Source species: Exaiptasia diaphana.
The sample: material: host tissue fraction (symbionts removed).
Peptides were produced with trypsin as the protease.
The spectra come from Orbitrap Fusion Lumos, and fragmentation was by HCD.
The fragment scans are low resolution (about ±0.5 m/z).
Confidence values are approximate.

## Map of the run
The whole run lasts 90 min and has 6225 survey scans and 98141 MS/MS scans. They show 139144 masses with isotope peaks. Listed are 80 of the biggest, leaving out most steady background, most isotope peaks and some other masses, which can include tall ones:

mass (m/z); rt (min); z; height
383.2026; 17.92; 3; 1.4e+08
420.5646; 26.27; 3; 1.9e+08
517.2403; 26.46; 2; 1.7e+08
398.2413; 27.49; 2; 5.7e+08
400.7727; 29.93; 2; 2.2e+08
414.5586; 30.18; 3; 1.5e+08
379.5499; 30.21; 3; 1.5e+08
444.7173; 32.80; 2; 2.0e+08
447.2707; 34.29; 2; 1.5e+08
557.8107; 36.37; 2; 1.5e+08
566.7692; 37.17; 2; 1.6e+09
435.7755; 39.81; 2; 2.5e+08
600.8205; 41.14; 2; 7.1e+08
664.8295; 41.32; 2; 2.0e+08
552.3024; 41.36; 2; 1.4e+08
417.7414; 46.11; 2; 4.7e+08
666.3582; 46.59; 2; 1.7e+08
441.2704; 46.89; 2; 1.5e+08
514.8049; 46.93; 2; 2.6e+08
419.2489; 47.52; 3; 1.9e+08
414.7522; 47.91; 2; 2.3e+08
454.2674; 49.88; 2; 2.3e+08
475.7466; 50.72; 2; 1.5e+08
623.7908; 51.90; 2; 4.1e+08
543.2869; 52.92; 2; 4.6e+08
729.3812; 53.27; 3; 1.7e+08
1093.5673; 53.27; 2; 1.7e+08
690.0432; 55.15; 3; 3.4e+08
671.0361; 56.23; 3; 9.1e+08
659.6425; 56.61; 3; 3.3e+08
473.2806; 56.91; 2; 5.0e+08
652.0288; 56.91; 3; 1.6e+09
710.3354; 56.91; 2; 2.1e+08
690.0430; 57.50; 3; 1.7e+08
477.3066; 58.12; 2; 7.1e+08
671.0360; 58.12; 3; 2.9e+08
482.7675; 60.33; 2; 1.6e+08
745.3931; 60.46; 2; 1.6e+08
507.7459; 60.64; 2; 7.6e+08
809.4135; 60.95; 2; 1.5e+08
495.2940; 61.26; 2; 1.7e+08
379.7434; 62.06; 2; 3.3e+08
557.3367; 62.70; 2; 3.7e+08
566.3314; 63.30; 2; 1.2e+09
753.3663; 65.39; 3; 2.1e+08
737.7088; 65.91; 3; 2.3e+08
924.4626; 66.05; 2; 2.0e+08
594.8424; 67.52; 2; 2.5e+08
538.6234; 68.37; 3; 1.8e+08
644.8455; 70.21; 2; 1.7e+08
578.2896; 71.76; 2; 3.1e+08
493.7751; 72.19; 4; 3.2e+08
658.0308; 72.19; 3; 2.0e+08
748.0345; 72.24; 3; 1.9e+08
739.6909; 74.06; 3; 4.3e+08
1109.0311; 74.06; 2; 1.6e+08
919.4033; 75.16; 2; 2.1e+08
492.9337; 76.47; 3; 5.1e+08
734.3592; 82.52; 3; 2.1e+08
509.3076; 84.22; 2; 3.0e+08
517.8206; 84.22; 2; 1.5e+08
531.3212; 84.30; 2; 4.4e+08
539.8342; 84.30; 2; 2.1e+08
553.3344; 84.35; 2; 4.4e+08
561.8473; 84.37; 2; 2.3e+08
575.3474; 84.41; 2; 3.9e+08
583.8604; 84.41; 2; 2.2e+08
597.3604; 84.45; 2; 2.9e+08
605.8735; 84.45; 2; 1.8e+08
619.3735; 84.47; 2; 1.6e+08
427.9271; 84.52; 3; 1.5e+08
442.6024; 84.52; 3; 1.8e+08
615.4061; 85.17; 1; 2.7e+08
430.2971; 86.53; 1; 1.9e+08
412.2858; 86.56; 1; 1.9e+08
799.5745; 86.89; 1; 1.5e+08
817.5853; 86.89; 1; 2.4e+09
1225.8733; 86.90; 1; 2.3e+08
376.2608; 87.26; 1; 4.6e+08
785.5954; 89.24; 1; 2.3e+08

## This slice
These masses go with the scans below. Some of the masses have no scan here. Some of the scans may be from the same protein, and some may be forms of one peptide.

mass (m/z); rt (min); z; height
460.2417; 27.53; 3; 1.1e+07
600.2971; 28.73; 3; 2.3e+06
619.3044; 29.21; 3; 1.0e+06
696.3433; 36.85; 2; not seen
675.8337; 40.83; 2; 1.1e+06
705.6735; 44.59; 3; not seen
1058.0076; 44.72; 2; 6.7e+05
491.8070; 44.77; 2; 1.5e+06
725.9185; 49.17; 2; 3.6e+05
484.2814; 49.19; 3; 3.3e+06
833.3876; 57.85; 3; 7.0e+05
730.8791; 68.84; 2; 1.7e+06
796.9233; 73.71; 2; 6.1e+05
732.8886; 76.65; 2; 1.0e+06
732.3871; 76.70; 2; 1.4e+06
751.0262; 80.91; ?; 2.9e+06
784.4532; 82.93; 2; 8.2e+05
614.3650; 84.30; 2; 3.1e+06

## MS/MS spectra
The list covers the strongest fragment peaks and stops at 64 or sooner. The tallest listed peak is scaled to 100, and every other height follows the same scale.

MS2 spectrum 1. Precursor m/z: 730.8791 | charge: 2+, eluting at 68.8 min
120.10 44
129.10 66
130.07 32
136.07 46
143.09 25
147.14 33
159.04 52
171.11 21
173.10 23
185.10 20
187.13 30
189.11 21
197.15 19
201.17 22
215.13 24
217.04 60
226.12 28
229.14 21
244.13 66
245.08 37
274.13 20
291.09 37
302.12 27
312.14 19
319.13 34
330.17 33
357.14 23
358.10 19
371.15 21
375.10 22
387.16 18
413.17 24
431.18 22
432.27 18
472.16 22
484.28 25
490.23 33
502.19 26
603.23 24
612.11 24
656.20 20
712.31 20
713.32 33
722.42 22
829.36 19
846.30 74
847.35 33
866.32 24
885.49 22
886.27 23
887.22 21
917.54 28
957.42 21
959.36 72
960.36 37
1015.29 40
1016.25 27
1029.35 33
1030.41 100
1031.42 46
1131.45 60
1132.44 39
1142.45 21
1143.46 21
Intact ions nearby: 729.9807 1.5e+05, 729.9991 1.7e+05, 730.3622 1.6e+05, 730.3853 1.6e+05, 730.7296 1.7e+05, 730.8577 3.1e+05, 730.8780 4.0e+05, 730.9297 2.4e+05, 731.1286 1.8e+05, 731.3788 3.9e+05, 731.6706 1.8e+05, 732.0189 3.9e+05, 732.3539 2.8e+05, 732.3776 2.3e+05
Interpretation: TDLTAINELDLDK [99%]
Assignments:
120.10 44 none
129.10 66 y1-H2O
130.07 32 none
136.07 46 none
143.09 25 none
147.14 33 y1
159.04 52 none
171.11 21 none
173.10 23 none
185.10 20 none
187.13 30 none
189.11 21 a2
197.15 19 none
201.17 22 none
215.13 24 none
217.04 60 b2
226.12 28 none
229.14 21 none
244.13 66 none
245.08 37 none
274.13 20 none
291.09 37 none
302.12 27 a3
312.14 19 b3-H2O
319.13 34 none
330.17 33 b3
357.14 23 y3-H2O
358.10 19 none
371.15 21 none
375.10 22 y3
387.16 18 none
413.17 24 b4-H2O
431.18 22 b4
432.27 18 none
472.16 22 y4-H2O
484.28 25 b5-H2O
490.23 33 y4
502.19 26 b5
603.23 24 y5
612.11 24 none
656.20 20 none
712.31 20 b7-NH3
713.32 33 none
722.42 22 none
829.36 19 y7-NH3
846.30 74 y7
847.35 33 y7 isotope
866.32 24 none
885.49 22 none
886.27 23 none
887.22 21 none
917.54 28 none
957.42 21 none
959.36 72 y8
960.36 37 y8 isotope
1015.29 40 none
1016.25 27 none
1029.35 33 none
1030.41 100 y9
1031.42 46 y9 isotope
1131.45 60 y10
1132.44 39 y10 isotope
1142.45 21 none
1143.46 21 none

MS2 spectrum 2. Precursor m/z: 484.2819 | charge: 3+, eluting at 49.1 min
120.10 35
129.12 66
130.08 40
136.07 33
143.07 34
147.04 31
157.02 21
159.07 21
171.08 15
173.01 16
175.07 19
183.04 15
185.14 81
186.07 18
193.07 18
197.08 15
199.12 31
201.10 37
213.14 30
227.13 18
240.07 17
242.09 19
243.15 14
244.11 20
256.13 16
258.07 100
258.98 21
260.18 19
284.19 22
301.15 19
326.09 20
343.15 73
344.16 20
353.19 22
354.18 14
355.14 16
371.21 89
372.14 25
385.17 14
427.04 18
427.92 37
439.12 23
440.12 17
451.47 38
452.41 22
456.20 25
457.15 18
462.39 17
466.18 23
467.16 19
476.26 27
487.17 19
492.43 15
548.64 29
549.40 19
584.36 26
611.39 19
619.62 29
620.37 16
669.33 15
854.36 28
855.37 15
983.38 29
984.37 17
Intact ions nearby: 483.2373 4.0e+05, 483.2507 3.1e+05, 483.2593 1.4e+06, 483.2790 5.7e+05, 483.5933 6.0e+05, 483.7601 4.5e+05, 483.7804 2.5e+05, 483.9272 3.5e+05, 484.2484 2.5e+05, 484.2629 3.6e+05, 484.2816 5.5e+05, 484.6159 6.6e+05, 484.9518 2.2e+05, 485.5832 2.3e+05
Interpretation: IVAALEENHTLLK [99%]
Assignments:
120.10 35 none
129.12 66 y1-H2O
130.08 40 none
136.07 33 none
143.07 34 none
147.04 31 y1
157.02 21 none
159.07 21 none
171.08 15 none
173.01 16 none
175.07 19 none
183.04 15 none
185.14 81 a2
186.07 18 none
193.07 18 none
197.08 15 none
199.12 31 none
201.10 37 none
213.14 30 b2
227.13 18 none
240.07 17 none
242.09 19 y2-H2O
243.15 14 none
244.11 20 none
256.13 16 a3
258.07 100 none
258.98 21 none
260.18 19 none
284.19 22 b3
301.15 19 none
326.09 20 none
343.15 73 none
344.16 20 none
353.19 22 none
354.18 14 none
355.14 16 none
371.21 89 none
372.14 25 none
385.17 14 none
427.04 18 none
427.92 37 y7 2+
439.12 23 none
440.12 17 none
451.47 38 none
452.41 22 none
456.20 25 y4-H2O
457.15 18 none
462.39 17 none
466.18 23 none
467.16 19 none
476.26 27 none
487.17 19 none
492.43 15 y8 2+
548.64 29 y9 2+
549.40 19 none
584.36 26 y10 2+
611.39 19 y5
619.62 29 y11 2+
620.37 16 none
669.33 15 y12 2+
854.36 28 y7
855.37 15 y7 isotope
983.38 29 y8
984.37 17 y8 isotope

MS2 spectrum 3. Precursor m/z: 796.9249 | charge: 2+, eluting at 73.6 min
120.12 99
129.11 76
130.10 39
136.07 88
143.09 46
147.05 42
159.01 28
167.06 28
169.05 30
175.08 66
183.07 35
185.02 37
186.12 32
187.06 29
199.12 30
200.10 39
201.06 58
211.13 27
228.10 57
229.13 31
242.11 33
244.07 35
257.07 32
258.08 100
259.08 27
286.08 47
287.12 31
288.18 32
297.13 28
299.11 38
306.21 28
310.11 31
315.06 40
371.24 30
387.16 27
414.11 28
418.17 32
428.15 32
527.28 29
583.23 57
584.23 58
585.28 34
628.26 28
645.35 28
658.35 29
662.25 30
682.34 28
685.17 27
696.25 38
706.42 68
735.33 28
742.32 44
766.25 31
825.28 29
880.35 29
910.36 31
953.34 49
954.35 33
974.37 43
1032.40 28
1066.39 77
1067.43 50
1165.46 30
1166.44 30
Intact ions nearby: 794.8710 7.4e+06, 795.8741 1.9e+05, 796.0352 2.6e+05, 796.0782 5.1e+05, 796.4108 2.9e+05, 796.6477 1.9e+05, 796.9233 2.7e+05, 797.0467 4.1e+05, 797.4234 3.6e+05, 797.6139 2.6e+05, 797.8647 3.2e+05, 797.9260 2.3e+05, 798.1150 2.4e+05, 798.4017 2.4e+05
Interpretation: LNAEVIQEIC[Carbamidomethyl]LYK [99%]
Assignments:
120.12 99 none
129.11 76 none
130.10 39 none
136.07 88 immonium Y
143.09 46 none
147.05 42 y1
159.01 28 none
167.06 28 none
169.05 30 none
175.08 66 none
183.07 35 none
185.02 37 none
186.12 32 none
187.06 29 none
199.12 30 none
200.10 39 a2
201.06 58 none
211.13 27 b2-NH3
228.10 57 b2
229.13 31 none
242.11 33 none
244.07 35 none
257.07 32 none
258.08 100 none
259.08 27 none
286.08 47 none
287.12 31 none
288.18 32 none
297.13 28 none
299.11 38 b3
306.21 28 none
310.11 31 y2
315.06 40 none
371.24 30 none
387.16 27 none
414.11 28 none
418.17 32 none
428.15 32 b4
527.28 29 b5
583.23 57 y4
584.23 58 none
585.28 34 none
628.26 28 none
645.35 28 none
658.35 29 none
662.25 30 none
682.34 28 none
685.17 27 none
696.25 38 y5
706.42 68 none
735.33 28 none
742.32 44 none
766.25 31 none
825.28 29 y6
880.35 29 b8-NH3
910.36 31 none
953.34 49 y7
954.35 33 y7 isotope
974.37 43 none
1032.40 28 none
1066.39 77 y8
1067.43 50 y8 isotope
1165.46 30 y9
1166.44 30 none

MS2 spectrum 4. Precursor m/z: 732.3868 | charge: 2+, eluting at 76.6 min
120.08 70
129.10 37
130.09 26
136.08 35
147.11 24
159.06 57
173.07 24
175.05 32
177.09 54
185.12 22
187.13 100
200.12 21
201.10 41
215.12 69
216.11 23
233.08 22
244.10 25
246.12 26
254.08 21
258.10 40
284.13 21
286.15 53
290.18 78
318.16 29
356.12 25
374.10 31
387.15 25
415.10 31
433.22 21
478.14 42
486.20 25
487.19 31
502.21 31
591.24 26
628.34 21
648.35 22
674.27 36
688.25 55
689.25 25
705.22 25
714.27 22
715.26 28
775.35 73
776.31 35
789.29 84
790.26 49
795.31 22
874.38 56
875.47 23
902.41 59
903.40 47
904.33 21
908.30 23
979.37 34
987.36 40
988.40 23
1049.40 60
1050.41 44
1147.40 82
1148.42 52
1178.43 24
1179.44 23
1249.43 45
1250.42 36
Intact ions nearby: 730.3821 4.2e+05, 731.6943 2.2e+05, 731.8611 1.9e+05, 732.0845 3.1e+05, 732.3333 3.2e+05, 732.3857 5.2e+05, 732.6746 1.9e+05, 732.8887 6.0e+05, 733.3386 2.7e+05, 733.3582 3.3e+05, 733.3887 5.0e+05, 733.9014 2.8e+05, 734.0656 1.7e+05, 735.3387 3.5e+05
Interpretation: TLAEFLTWQQAR [99%]
Assignments:
120.08 70 immonium F
129.10 37 none
130.09 26 none
136.08 35 none
147.11 24 none
159.06 57 immonium W
173.07 24 none
175.05 32 y1
177.09 54 none
185.12 22 none
187.13 100 a2
200.12 21 none
201.10 41 none
215.12 69 b2
216.11 23 none
233.08 22 none
244.10 25 none
246.12 26 y2
254.08 21 none
258.10 40 a3
284.13 21 none
286.15 53 b3
290.18 78 none
318.16 29 none
356.12 25 y3-H2O
374.10 31 y3
387.15 25 a4
415.10 31 b4
433.22 21 none
478.14 42 none
486.20 25 none
487.19 31 none
502.21 31 y4
591.24 26 none
628.34 21 none
648.35 22 none
674.27 36 none
688.25 55 y5
689.25 25 y5 isotope
705.22 25 none
714.27 22 none
715.26 28 none
775.35 73 none
776.31 35 none
789.29 84 y6
790.26 49 y6 isotope
795.31 22 none
874.38 56 none
875.47 23 none
902.41 59 y7
903.40 47 none
904.33 21 none
908.30 23 none
979.37 34 none
987.36 40 none
988.40 23 none
1049.40 60 y8
1050.41 44 y8 isotope
1147.40 82 none
1148.42 52 none
1178.43 24 y9
1179.44 23 none
1249.43 45 y10
1250.42 36 y10 isotope

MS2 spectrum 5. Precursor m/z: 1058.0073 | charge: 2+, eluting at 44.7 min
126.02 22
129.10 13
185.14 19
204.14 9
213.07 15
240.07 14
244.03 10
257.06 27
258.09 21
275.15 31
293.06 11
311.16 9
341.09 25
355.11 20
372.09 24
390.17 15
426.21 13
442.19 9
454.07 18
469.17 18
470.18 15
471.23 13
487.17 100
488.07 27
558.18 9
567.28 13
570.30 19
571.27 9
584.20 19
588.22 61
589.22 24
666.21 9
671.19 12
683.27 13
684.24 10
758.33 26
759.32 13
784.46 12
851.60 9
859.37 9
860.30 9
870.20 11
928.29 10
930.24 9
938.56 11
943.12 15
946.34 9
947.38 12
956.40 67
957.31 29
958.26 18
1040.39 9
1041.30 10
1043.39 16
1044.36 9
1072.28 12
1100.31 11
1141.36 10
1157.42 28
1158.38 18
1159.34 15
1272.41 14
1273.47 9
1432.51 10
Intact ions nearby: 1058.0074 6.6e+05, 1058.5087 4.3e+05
Interpretation: IVQQDVC[Carbamidomethyl]DGGSPTGITPDQK [99%]
Assignments:
126.02 22 none
129.10 13 none
185.14 19 a2
204.14 9 none
213.07 15 b2
240.07 14 none
244.03 10 none
257.06 27 y2-H2O
258.09 21 none
275.15 31 y2
293.06 11 none
311.16 9 none
341.09 25 b3
355.11 20 none
372.09 24 y3-H2O
390.17 15 y3
426.21 13 none
442.19 9 none
454.07 18 none
469.17 18 b4
470.18 15 none
471.23 13 none
487.17 100 y4
488.07 27 y4 isotope
558.18 9 none
567.28 13 none
570.30 19 none
571.27 9 none
584.20 19 b5
588.22 61 y5
589.22 24 y5 isotope
666.21 9 b6-NH3
671.19 12 none
683.27 13 b6
684.24 10 none
758.33 26 y7
759.32 13 y7 isotope
784.46 12 none
851.60 9 none
859.37 9 y8
860.30 9 none
870.20 11 none
928.29 10 none
930.24 9 none
938.56 11 none
943.12 15 none
946.34 9 none
947.38 12 none
956.40 67 y9
957.31 29 y9 isotope
958.26 18 none
1040.39 9 none
1041.30 10 none
1043.39 16 y10
1044.36 9 y10 isotope
1072.28 12 b10
1100.31 11 y11
1141.36 10 b11-H2O
1157.42 28 y12
1158.38 18 y12 isotope
1159.34 15 none
1272.41 14 y13
1273.47 9 y13 isotope
1432.51 10 y14

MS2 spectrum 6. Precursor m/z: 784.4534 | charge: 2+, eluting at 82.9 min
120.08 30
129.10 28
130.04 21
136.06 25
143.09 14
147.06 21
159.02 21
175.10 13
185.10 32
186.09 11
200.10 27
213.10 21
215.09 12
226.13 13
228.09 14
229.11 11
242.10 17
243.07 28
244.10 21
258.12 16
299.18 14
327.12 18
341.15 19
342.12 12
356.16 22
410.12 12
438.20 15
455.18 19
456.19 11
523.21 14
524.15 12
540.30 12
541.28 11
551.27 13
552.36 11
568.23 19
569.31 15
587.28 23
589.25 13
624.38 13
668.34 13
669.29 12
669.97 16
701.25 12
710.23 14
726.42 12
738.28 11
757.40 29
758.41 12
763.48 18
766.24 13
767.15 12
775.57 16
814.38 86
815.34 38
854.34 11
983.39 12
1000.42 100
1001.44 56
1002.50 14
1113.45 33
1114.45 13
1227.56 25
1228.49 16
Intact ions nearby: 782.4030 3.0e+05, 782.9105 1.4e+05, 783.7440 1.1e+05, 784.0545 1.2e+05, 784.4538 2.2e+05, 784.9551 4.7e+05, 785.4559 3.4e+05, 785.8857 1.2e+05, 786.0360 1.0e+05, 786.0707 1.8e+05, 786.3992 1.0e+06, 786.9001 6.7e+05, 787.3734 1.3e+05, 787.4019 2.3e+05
Interpretation: VLQNLWGGINNLVK [99%]
Assignments:
120.08 30 none
129.10 28 y1-H2O
130.04 21 none
136.06 25 none
143.09 14 none
147.06 21 y1
159.02 21 immonium W
175.10 13 none
185.10 32 a2
186.09 11 none
200.10 27 none
213.10 21 b2
215.09 12 none
226.13 13 none
228.09 14 y2-H2O
229.11 11 none
242.10 17 none
243.07 28 none
244.10 21 none
258.12 16 none
299.18 14 none
327.12 18 none
341.15 19 b3
342.12 12 none
356.16 22 none
410.12 12 none
438.20 15 b4-NH3
455.18 19 b4
456.19 11 none
523.21 14 none
524.15 12 none
540.30 12 a5
541.28 11 none
551.27 13 b5-NH3
552.36 11 none
568.23 19 b5
569.31 15 none
587.28 23 y5
589.25 13 none
624.38 13 none
668.34 13 none
669.29 12 none
669.97 16 none
701.25 12 none
710.23 14 none
726.42 12 none
738.28 11 none
757.40 29 y7
758.41 12 y7 isotope
763.48 18 none
766.24 13 none
767.15 12 none
775.57 16 precursor-H2O 2+
814.38 86 y8
815.34 38 y8 isotope
854.34 11 none
983.39 12 none
1000.42 100 y9
1001.44 56 y9 isotope
1002.50 14 none
1113.45 33 y10
1114.45 13 y10 isotope
1227.56 25 y11
1228.49 16 y11 isotope

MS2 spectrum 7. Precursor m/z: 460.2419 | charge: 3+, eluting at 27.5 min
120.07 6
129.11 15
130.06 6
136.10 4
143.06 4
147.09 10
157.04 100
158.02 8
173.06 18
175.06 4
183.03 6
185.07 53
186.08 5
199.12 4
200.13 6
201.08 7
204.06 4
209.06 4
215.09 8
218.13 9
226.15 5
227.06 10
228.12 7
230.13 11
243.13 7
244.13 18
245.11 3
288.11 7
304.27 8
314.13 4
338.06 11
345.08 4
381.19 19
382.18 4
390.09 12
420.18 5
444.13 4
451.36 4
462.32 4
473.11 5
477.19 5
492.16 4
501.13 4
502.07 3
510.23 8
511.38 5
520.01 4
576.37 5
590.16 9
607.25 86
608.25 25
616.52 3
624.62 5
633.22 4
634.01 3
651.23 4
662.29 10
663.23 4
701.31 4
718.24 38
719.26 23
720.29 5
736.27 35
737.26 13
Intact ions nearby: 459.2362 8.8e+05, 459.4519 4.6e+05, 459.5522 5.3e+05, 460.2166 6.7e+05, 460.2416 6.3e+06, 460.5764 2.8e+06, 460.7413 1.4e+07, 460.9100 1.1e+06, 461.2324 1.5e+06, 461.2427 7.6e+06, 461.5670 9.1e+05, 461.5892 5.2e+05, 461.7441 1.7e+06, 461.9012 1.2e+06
Interpretation: LNLNNHNDVTPK [90%]
Assignments:
120.07 6 none
129.11 15 y1-H2O
130.06 6 none
136.10 4 none
143.06 4 none
147.09 10 y1
157.04 100 none
158.02 8 none
173.06 18 y3 2+
175.06 4 none
183.03 6 none
185.07 53 none
186.08 5 none
199.12 4 none
200.13 6 a2
201.08 7 none
204.06 4 none
209.06 4 none
215.09 8 none
218.13 9 none
226.15 5 none
227.06 10 y2-NH3
228.12 7 none
230.13 11 none
243.13 7 none
244.13 18 y2
245.11 3 none
288.11 7 none
304.27 8 none
314.13 4 none
338.06 11 none
345.08 4 none
381.19 19 none
382.18 4 none
390.09 12 none
420.18 5 none
444.13 4 none
451.36 4 none
462.32 4 none
473.11 5 none
477.19 5 none
492.16 4 none
501.13 4 none
502.07 3 none
510.23 8 none
511.38 5 none
520.01 4 none
576.37 5 y10 2+
590.16 9 none
607.25 86 none
608.25 25 none
616.52 3 none
624.62 5 none
633.22 4 none
634.01 3 none
651.23 4 none
662.29 10 none
663.23 4 none
701.31 4 none
718.24 38 none
719.26 23 none
720.29 5 none
736.27 35 none
737.26 13 none

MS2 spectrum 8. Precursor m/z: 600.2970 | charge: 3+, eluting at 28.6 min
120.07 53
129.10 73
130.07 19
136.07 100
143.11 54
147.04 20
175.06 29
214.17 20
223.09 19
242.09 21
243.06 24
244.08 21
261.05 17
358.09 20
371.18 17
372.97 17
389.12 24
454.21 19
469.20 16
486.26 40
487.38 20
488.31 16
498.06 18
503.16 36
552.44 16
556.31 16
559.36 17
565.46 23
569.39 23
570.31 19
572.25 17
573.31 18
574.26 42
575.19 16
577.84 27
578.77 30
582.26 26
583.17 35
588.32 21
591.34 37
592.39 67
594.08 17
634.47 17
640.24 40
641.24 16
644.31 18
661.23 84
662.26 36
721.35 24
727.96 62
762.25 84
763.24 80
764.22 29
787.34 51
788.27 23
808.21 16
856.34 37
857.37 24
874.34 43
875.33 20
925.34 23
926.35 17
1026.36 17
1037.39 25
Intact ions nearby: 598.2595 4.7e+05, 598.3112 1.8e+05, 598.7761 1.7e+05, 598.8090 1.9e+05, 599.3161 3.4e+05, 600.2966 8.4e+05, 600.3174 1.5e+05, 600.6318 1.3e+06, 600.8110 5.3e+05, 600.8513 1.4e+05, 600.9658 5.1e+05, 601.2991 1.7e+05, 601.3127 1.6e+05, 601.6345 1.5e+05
Interpretation: KTGQAPGFSYTSANQNK [99%]
Assignments:
120.07 53 immonium F
129.10 73 y1-H2O
130.07 19 none
136.07 100 immonium Y
143.11 54 none
147.04 20 y1
175.06 29 none
214.17 20 none
223.09 19 none
242.09 21 none
243.06 24 y2-H2O
244.08 21 none
261.05 17 y2
358.09 20 none
371.18 17 none
372.97 17 none
389.12 24 y3
454.21 19 none
469.20 16 none
486.26 40 b5
487.38 20 none
488.31 16 none
498.06 18 none
503.16 36 y4
552.44 16 none
556.31 16 none
559.36 17 none
565.46 23 none
569.39 23 none
570.31 19 none
572.25 17 none
573.31 18 none
574.26 42 y5
575.19 16 y5 isotope
577.84 27 none
578.77 30 none
582.26 26 none
583.17 35 b6
588.32 21 none
591.34 37 none
592.39 67 none
594.08 17 none
634.47 17 none
640.24 40 b7
641.24 16 b7 isotope
644.31 18 none
661.23 84 y6
662.26 36 y6 isotope
721.35 24 none
727.96 62 none
762.25 84 y7
763.24 80 none
764.22 29 none
787.34 51 b8
788.27 23 b8 isotope
808.21 16 none
856.34 37 b9-H2O
857.37 24 b9-H2O isotope
874.34 43 b9
875.33 20 b9 isotope
925.34 23 y8
926.35 17 y8 isotope
1026.36 17 none
1037.39 25 b10

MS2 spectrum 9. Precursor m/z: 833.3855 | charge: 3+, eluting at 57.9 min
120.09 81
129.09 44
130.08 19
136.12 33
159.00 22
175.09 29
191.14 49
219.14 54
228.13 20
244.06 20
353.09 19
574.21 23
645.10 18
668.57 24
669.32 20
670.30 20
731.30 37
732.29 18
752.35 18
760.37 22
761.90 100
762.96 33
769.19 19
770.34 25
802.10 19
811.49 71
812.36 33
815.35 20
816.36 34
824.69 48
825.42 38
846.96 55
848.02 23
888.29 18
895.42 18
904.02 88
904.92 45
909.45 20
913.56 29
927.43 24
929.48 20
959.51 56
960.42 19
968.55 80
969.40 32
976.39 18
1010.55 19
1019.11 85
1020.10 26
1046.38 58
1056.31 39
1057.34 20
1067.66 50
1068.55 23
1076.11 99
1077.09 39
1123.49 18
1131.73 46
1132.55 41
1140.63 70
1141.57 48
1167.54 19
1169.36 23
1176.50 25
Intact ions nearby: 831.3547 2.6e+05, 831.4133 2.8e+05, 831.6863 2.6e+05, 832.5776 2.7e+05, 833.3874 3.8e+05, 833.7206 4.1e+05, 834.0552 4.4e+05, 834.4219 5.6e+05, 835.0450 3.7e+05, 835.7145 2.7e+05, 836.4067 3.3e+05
Interpretation: FAENTENAVWTNQFDNTANRR [99%]
Assignments:
120.09 81 immonium F
129.09 44 none
130.08 19 none
136.12 33 none
159.00 22 immonium W
175.09 29 y1
191.14 49 a2
219.14 54 b2
228.13 20 none
244.06 20 none
353.09 19 none
574.21 23 none
645.10 18 none
668.57 24 none
669.32 20 none
670.30 20 none
731.30 37 y6
732.29 18 y6 isotope
752.35 18 none
760.37 22 none
761.90 100 y12 2+
762.96 33 none
769.19 19 none
770.34 25 none
802.10 19 none
811.49 71 y13 2+
812.36 33 none
815.35 20 none
816.36 34 none
824.69 48 none
825.42 38 none
846.96 55 y14 2+
848.02 23 none
888.29 18 none
895.42 18 none
904.02 88 y15 2+
904.92 45 none
909.45 20 none
913.56 29 none
927.43 24 none
929.48 20 none
959.51 56 none
960.42 19 none
968.55 80 y16 2+
969.40 32 none
976.39 18 b9
1010.55 19 none
1019.11 85 y17 2+
1020.10 26 none
1046.38 58 none
1056.31 39 none
1057.34 20 none
1067.66 50 none
1068.55 23 none
1076.11 99 y18 2+
1077.09 39 none
1123.49 18 none
1131.73 46 none
1132.55 41 none
1140.63 70 y19 2+
1141.57 48 none
1167.54 19 none
1169.36 23 none
1176.50 25 y20 2+

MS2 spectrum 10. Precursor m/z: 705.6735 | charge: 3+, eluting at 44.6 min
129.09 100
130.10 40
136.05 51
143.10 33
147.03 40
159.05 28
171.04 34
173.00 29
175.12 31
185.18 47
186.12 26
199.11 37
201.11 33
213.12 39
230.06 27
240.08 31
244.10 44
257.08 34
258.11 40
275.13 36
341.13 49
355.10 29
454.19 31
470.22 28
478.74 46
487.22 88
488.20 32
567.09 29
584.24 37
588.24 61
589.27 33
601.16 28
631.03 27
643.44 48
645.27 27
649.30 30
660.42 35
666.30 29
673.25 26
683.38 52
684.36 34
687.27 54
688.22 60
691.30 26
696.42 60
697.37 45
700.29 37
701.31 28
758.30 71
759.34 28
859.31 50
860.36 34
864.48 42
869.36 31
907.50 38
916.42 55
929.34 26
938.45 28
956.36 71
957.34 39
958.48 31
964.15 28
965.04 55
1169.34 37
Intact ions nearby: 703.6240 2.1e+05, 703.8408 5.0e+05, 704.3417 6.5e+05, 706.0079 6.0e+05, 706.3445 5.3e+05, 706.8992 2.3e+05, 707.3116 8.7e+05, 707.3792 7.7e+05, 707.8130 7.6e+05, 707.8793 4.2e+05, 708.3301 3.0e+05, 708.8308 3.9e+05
The same neutral mass as scan 5, at another charge and at about the same time. Recurring here: scan 5's b5, b6, y2, y4, y5, y7, y8 and y9.
Interpretation: IVQQDVC[Carbamidomethyl]DGGSPTGITPDQK [99%]
Assignments:
129.09 100 none
130.10 40 none
136.05 51 none
143.10 33 none
147.03 40 y1
159.05 28 none
171.04 34 none
173.00 29 none
175.12 31 none
185.18 47 a2
186.12 26 none
199.11 37 none
201.11 33 none
213.12 39 b2
230.06 27 none
240.08 31 none
244.10 44 none
257.08 34 y2-H2O
258.11 40 none
275.13 36 y2
341.13 49 b3
355.10 29 none
454.19 31 none
470.22 28 none
478.74 46 none
487.22 88 y4
488.20 32 y4 isotope
567.09 29 none
584.24 37 b5
588.24 61 y5
589.27 33 none
601.16 28 none
631.03 27 none
643.44 48 none
645.27 27 none
649.30 30 none
660.42 35 none
666.30 29 b6-NH3
673.25 26 none
683.38 52 b6
684.36 34 none
687.27 54 none
688.22 60 none
691.30 26 none
696.42 60 none
697.37 45 none
700.29 37 none
701.31 28 y6
758.30 71 y7
759.34 28 y7 isotope
859.31 50 y8
860.36 34 y8 isotope
864.48 42 none
869.36 31 none
907.50 38 none
916.42 55 none
929.34 26 none
938.45 28 y9-H2O
956.36 71 y9
957.34 39 y9 isotope
958.48 31 none
964.15 28 none
965.04 55 none
1169.34 37 none

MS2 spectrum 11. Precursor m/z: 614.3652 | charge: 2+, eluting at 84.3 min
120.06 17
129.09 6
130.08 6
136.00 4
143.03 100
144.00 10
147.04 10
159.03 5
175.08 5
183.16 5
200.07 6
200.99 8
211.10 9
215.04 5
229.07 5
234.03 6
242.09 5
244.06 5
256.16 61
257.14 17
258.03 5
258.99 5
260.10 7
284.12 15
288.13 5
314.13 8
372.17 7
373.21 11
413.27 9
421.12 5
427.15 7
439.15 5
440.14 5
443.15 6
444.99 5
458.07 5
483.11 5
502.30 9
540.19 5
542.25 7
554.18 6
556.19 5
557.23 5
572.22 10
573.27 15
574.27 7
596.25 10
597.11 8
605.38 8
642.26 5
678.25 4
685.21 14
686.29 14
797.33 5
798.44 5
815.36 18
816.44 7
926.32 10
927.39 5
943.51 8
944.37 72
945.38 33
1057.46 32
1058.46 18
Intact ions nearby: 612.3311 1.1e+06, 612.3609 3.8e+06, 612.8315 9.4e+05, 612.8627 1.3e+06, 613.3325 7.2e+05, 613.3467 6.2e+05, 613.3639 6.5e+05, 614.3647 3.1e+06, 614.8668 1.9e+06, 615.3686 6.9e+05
Interpretation: [Carbamidomethyl]-ILEEIAELLK [80%]
Assignments:
120.06 17 none
129.09 6 y1-H2O
130.08 6 y1-NH3
136.00 4 none
143.03 100 a1
144.00 10 none
147.04 10 y1
159.03 5 none
175.08 5 none
183.16 5 none
200.07 6 none
200.99 8 none
211.10 9 none
215.04 5 none
229.07 5 none
234.03 6 none
242.09 5 y2-H2O
244.06 5 none
256.16 61 a2
257.14 17 none
258.03 5 none
258.99 5 none
260.10 7 y2
284.12 15 b2
288.13 5 none
314.13 8 none
372.17 7 none
373.21 11 y3
413.27 9 b3
421.12 5 none
427.15 7 none
439.15 5 none
440.14 5 none
443.15 6 none
444.99 5 none
458.07 5 none
483.11 5 none
502.30 9 y4
540.19 5 none
542.25 7 b4
554.18 6 none
556.19 5 y5-NH3
557.23 5 none
572.22 10 none
573.27 15 y5
574.27 7 y5 isotope
596.25 10 none
597.11 8 none
605.38 8 precursor-H2O 2+
642.26 5 none
678.25 4 none
685.21 14 none
686.29 14 y6
797.33 5 y7-H2O
798.44 5 none
815.36 18 y7
816.44 7 y7 isotope
926.32 10 y8-H2O
927.39 5 none
943.51 8 none
944.37 72 y8
945.38 33 y8 isotope
1057.46 32 y9
1058.46 18 y9 isotope

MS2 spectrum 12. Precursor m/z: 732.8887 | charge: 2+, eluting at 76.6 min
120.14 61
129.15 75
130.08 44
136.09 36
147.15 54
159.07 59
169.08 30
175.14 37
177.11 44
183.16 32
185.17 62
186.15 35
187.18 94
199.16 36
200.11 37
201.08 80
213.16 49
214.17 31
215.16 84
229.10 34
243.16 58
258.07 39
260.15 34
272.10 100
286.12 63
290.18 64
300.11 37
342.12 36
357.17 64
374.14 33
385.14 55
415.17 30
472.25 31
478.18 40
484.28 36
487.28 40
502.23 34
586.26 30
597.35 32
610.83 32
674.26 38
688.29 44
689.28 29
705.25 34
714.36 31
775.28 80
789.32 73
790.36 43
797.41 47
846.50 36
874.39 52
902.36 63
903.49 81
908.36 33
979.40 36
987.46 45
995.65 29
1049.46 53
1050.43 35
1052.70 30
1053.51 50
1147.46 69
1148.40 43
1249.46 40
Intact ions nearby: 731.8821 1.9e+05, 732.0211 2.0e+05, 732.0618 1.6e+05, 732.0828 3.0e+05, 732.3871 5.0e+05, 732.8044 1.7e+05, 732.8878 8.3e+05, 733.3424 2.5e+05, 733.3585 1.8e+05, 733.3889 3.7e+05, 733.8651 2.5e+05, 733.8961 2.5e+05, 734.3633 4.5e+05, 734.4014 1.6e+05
Interpretation: TLAEFLTWQQAR via the M+1 peak [99%]
Assignments:
120.14 61 immonium F
129.15 75 none
130.08 44 none
136.09 36 none
147.15 54 none
159.07 59 immonium W
169.08 30 none
175.14 37 y1
177.11 44 none
183.16 32 none
185.17 62 none
186.15 35 none
187.18 94 none
199.16 36 none
200.11 37 none
201.08 80 none
213.16 49 none
214.17 31 none
215.16 84 b2
229.10 34 none
243.16 58 none
258.07 39 a3
260.15 34 none
272.10 100 none
286.12 63 b3
290.18 64 none
300.11 37 none
342.12 36 none
357.17 64 none
374.14 33 y3
385.14 55 none
415.17 30 b4
472.25 31 none
478.18 40 none
484.28 36 none
487.28 40 none
502.23 34 y4
586.26 30 none
597.35 32 none
610.83 32 none
674.26 38 none
688.29 44 y5
689.28 29 none
705.25 34 none
714.36 31 none
775.28 80 none
789.32 73 y6
790.36 43 y6 isotope
797.41 47 none
846.50 36 none
874.39 52 none
902.36 63 y7
903.49 81 none
908.36 33 none
979.40 36 none
987.46 45 none
995.65 29 none
1049.46 53 y8
1050.43 35 y8 isotope
1052.70 30 none
1053.51 50 none
1147.46 69 none
1148.40 43 none
1249.46 40 y10

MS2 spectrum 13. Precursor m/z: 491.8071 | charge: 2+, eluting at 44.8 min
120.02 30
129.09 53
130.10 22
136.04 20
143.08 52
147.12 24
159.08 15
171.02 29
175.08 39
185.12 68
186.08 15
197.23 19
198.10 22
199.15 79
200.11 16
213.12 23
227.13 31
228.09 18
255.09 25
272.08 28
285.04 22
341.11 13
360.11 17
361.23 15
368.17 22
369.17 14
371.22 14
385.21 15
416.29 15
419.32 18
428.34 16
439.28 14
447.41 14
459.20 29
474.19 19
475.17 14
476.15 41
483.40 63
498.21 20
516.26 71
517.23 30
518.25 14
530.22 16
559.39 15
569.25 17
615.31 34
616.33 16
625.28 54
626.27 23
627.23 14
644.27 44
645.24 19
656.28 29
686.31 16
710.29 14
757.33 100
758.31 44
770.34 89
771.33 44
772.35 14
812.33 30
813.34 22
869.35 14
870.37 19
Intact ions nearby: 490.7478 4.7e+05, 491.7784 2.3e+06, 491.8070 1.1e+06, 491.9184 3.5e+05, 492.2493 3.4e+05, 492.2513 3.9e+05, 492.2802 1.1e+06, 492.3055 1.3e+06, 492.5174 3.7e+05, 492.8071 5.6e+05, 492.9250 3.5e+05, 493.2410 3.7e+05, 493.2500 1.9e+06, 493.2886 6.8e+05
Interpretation: IVNSALLPR [99%]
Assignments:
120.02 30 none
129.09 53 none
130.10 22 none
136.04 20 none
143.08 52 none
147.12 24 none
159.08 15 none
171.02 29 none
175.08 39 y1
185.12 68 a2
186.08 15 none
197.23 19 none
198.10 22 none
199.15 79 none
200.11 16 none
213.12 23 b2
227.13 31 none
228.09 18 none
255.09 25 y2-NH3
272.08 28 y2
285.04 22 none
341.11 13 none
360.11 17 none
361.23 15 none
368.17 22 y3-NH3
369.17 14 none
371.22 14 none
385.21 15 y3
416.29 15 none
419.32 18 none
428.34 16 none
439.28 14 none
447.41 14 none
459.20 29 none
474.19 19 none
475.17 14 none
476.15 41 none
483.40 63 none
498.21 20 y4
516.26 71 none
517.23 30 none
518.25 14 none
530.22 16 none
559.39 15 none
569.25 17 y5
615.31 34 none
616.33 16 none
625.28 54 none
626.27 23 none
627.23 14 none
644.27 44 none
645.24 19 none
656.28 29 y6
686.31 16 none
710.29 14 none
757.33 100 none
758.31 44 none
770.34 89 y7
771.33 44 y7 isotope
772.35 14 none
812.33 30 none
813.34 22 none
869.35 14 y8
870.37 19 none

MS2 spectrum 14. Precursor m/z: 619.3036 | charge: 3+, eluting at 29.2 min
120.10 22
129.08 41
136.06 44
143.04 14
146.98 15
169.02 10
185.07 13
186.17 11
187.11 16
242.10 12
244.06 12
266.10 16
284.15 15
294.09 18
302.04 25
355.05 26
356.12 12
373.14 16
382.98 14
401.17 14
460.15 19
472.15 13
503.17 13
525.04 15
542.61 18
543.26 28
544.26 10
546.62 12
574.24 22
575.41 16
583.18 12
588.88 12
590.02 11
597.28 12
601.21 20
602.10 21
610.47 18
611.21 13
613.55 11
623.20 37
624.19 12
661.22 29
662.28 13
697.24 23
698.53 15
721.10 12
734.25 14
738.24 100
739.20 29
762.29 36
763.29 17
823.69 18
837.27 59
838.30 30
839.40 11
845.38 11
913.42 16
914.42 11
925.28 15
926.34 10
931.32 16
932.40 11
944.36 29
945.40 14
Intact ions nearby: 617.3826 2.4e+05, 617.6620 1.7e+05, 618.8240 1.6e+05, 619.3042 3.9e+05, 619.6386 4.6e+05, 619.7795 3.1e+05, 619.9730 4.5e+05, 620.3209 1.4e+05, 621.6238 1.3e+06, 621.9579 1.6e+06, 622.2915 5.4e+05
Compared with scan 8, the neutral mass is about 57.02 Da heavier. The peaks in common include scan 8's y1, y4, y5, y6, y7 and y8. Shifted by that mass: scan 8's b5 to 543.26, b7 to 697.24, b9 to 931.32.
Interpretation: [Carbamidomethyl]-KTGQAPGFSYTSANQNK [65%]; K[Carbamidomethyl]TGQAPGFSYTSANQNK [10%]
Assignments under the best match:
120.10 22 immonium F
129.08 41 y1-H2O
136.06 44 immonium Y
143.04 14 none
146.98 15 y1
169.02 10 none
185.07 13 none
186.17 11 none
187.11 16 none
242.10 12 none
244.06 12 y2-NH3
266.10 16 none
284.15 15 none
294.09 18 none
302.04 25 none
355.05 26 none
356.12 12 none
373.14 16 none
382.98 14 none
401.17 14 none
460.15 19 none
472.15 13 b4
503.17 13 y4
525.04 15 none
542.61 18 none
543.26 28 b5
544.26 10 b5 isotope
546.62 12 none
574.24 22 y5
575.41 16 none
583.18 12 none
588.88 12 none
590.02 11 none
597.28 12 none
601.21 20 none
602.10 21 none
610.47 18 none
611.21 13 none
613.55 11 precursor-H2O 3+
623.20 37 b6-NH3
624.19 12 b6-NH3 isotope
661.22 29 y6
662.28 13 y6 isotope
697.24 23 b7
698.53 15 none
721.10 12 none
734.25 14 b14 2+
738.24 100 none
739.20 29 none
762.29 36 y7
763.29 17 y7 isotope
823.69 18 none
837.27 59 none
838.30 30 none
839.40 11 none
845.38 11 none
913.42 16 b9-H2O
914.42 11 b9-H2O isotope
925.28 15 y8
926.34 10 y8 isotope
931.32 16 b9
932.40 11 b9 isotope
944.36 29 none
945.40 14 none

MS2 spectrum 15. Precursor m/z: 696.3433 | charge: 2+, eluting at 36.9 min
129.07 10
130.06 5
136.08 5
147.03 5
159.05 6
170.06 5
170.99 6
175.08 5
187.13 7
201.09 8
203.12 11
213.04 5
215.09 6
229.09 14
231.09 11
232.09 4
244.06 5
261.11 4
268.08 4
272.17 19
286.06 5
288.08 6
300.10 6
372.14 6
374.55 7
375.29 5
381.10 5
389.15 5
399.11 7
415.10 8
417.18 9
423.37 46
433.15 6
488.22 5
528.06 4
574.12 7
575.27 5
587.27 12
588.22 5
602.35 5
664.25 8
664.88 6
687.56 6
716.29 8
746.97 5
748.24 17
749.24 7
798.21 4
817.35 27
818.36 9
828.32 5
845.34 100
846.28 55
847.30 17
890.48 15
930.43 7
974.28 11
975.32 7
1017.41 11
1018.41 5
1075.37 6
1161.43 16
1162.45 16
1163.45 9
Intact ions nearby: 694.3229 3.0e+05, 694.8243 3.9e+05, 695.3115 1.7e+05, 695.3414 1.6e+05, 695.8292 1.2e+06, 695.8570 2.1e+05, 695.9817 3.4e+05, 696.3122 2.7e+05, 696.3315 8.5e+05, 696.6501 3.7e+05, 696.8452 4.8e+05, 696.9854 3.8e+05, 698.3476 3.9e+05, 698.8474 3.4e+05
Interpretation: TEGSSITEGIGQGR [99%]
Assignments:
129.07 10 none
130.06 5 none
136.08 5 none
147.03 5 none
159.05 6 none
170.06 5 none
170.99 6 none
175.08 5 y1
187.13 7 none
201.09 8 none
203.12 11 a2
213.04 5 b2-H2O
215.09 6 y2-NH3
229.09 14 none
231.09 11 b2
232.09 4 y2
244.06 5 none
261.11 4 none
268.08 4 none
272.17 19 none
286.06 5 none
288.08 6 b3
300.10 6 none
372.14 6 none
374.55 7 none
375.29 5 none
381.10 5 none
389.15 5 none
399.11 7 y4-H2O
415.10 8 none
417.18 9 y4
423.37 46 none
433.15 6 none
488.22 5 none
528.06 4 none
574.12 7 none
575.27 5 none
587.27 12 y6
588.22 5 y6 isotope
602.35 5 none
664.25 8 none
664.88 6 none
687.56 6 none
716.29 8 y7
746.97 5 none
748.24 17 none
749.24 7 none
798.21 4 none
817.35 27 y8
818.36 9 y8 isotope
828.32 5 none
845.34 100 b9-NH3
846.28 55 b9-NH3 isotope
847.30 17 none
890.48 15 none
930.43 7 y9
974.28 11 none
975.32 7 none
1017.41 11 y10
1018.41 5 y10 isotope
1075.37 6 none
1161.43 16 y12
1162.45 16 none
1163.45 9 none

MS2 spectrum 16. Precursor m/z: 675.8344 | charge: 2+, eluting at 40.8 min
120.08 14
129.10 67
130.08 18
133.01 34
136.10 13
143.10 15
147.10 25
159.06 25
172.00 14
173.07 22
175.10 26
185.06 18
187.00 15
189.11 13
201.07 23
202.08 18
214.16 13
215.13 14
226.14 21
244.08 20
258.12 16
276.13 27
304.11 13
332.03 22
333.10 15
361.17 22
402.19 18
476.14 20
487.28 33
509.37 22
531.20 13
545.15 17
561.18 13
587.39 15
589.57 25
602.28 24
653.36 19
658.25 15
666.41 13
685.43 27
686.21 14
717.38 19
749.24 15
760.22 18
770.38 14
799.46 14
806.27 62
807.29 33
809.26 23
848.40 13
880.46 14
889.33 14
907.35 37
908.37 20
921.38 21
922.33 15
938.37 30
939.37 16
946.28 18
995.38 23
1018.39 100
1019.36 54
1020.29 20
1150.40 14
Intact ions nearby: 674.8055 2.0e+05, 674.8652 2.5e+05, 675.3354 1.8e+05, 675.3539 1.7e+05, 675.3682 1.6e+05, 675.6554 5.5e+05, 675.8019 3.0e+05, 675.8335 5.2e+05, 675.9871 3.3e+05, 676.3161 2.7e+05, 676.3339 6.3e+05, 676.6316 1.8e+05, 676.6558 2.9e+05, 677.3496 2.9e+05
Interpretation: LSDQTGC[Carbamidomethyl]DITIK [99%]
Assignments:
120.08 14 none
129.10 67 y1-H2O
130.08 18 none
133.01 34 none
136.10 13 none
143.10 15 none
147.10 25 y1
159.06 25 none
172.00 14 none
173.07 22 a2
175.10 26 none
185.06 18 none
187.00 15 none
189.11 13 none
201.07 23 b2
202.08 18 none
214.16 13 none
215.13 14 none
226.14 21 none
244.08 20 none
258.12 16 none
276.13 27 none
304.11 13 none
332.03 22 none
333.10 15 none
361.17 22 y3
402.19 18 none
476.14 20 none
487.28 33 none
509.37 22 none
531.20 13 none
545.15 17 b5
561.18 13 none
587.39 15 none
589.57 25 none
602.28 24 b6
653.36 19 none
658.25 15 none
666.41 13 none
685.43 27 none
686.21 14 none
717.38 19 none
749.24 15 y6
760.22 18 none
770.38 14 none
799.46 14 none
806.27 62 y7
807.29 33 y7 isotope
809.26 23 none
848.40 13 none
880.46 14 none
889.33 14 none
907.35 37 y8
908.37 20 y8 isotope
921.38 21 none
922.33 15 none
938.37 30 none
939.37 16 none
946.28 18 none
995.38 23 none
1018.39 100 none
1019.36 54 none
1020.29 20 none
1150.40 14 y10

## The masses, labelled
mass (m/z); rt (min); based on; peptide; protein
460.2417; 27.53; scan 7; LNLNNHNDVTPK; Tropomodulin (A0A913YRM0)
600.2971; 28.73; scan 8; KTGQAPGFSYTSANQNK; Cytochrome c domain-containing protein (A0A913XME6)
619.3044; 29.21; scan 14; [Carbamidomethyl]-KTGQAPGFSYTSANQNK (uncertain); Cytochrome c domain-containing protein (A0A913XME6), if the peptide is right
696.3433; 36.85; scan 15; TEGSSITEGIGQGR; Cysteine synthase 1 (A0A913X0I4)
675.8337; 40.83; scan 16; LSDQTGC[Carbamidomethyl]DITIK; Cysteine synthase 1 (A0A913X0I4)
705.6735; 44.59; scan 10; IVQQDVC[Carbamidomethyl]DGGSPTGITPDQK; Uncharacterized protein (A0A913Y531)
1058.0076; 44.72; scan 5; IVQQDVC[Carbamidomethyl]DGGSPTGITPDQK; Uncharacterized protein (A0A913Y531)
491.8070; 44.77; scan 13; IVNSALLPR; C-type lectin domain-containing protein (A0A913Y3K9)
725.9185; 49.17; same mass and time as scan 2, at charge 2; IVAALEENHTLLK; Tropomodulin (A0A913YRM0)
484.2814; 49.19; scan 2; IVAALEENHTLLK; Tropomodulin (A0A913YRM0)
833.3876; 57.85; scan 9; FAENTENAVWTNQFDNTANRR; Cysteine synthase 1 (A0A913X0I4)
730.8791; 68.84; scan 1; TDLTAINELDLDK; Tropomodulin (A0A913YRM0)
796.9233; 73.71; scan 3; LNAEVIQEIC[Carbamidomethyl]LYK; Uncharacterized protein (A0A913Y531)
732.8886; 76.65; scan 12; TLAEFLTWQQAR via the M+1 peak; C-type lectin domain-containing protein (A0A913Y3K9)
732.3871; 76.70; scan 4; TLAEFLTWQQAR; C-type lectin domain-containing protein (A0A913Y3K9)
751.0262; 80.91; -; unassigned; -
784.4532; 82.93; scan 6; VLQNLWGGINNLVK; Uncharacterized protein (A0A913Y531)
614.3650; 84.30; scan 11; [Carbamidomethyl]-ILEEIAELLK (uncertain); Tropomodulin (A0A913YRM0), if the peptide is right

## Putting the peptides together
- Scans 1, 2 and 7: 3 peptides of Tropomodulin (A0A913YRM0). These scans cover residues 181-193, 208-219 and 310-322 of its 395 residues. Scan 11 may belong here too.
- Scans 3, 5, 6 and 10: 3 peptides of Uncharacterized protein (A0A913Y531). These scans cover residues 156-169, 537-556 and 572-584 of its 618 residues.
- Scans 4, 12 and 13: 2 peptides of C-type lectin domain-containing protein (A0A913Y3K9). These scans cover residues 362-370 and 515-526 of its 761 residues.
- Scans 9, 15 and 16: 3 peptides of Cysteine synthase 1 (A0A913X0I4). These scans cover residues 47-58, 159-179 and 248-261 of its 360 residues.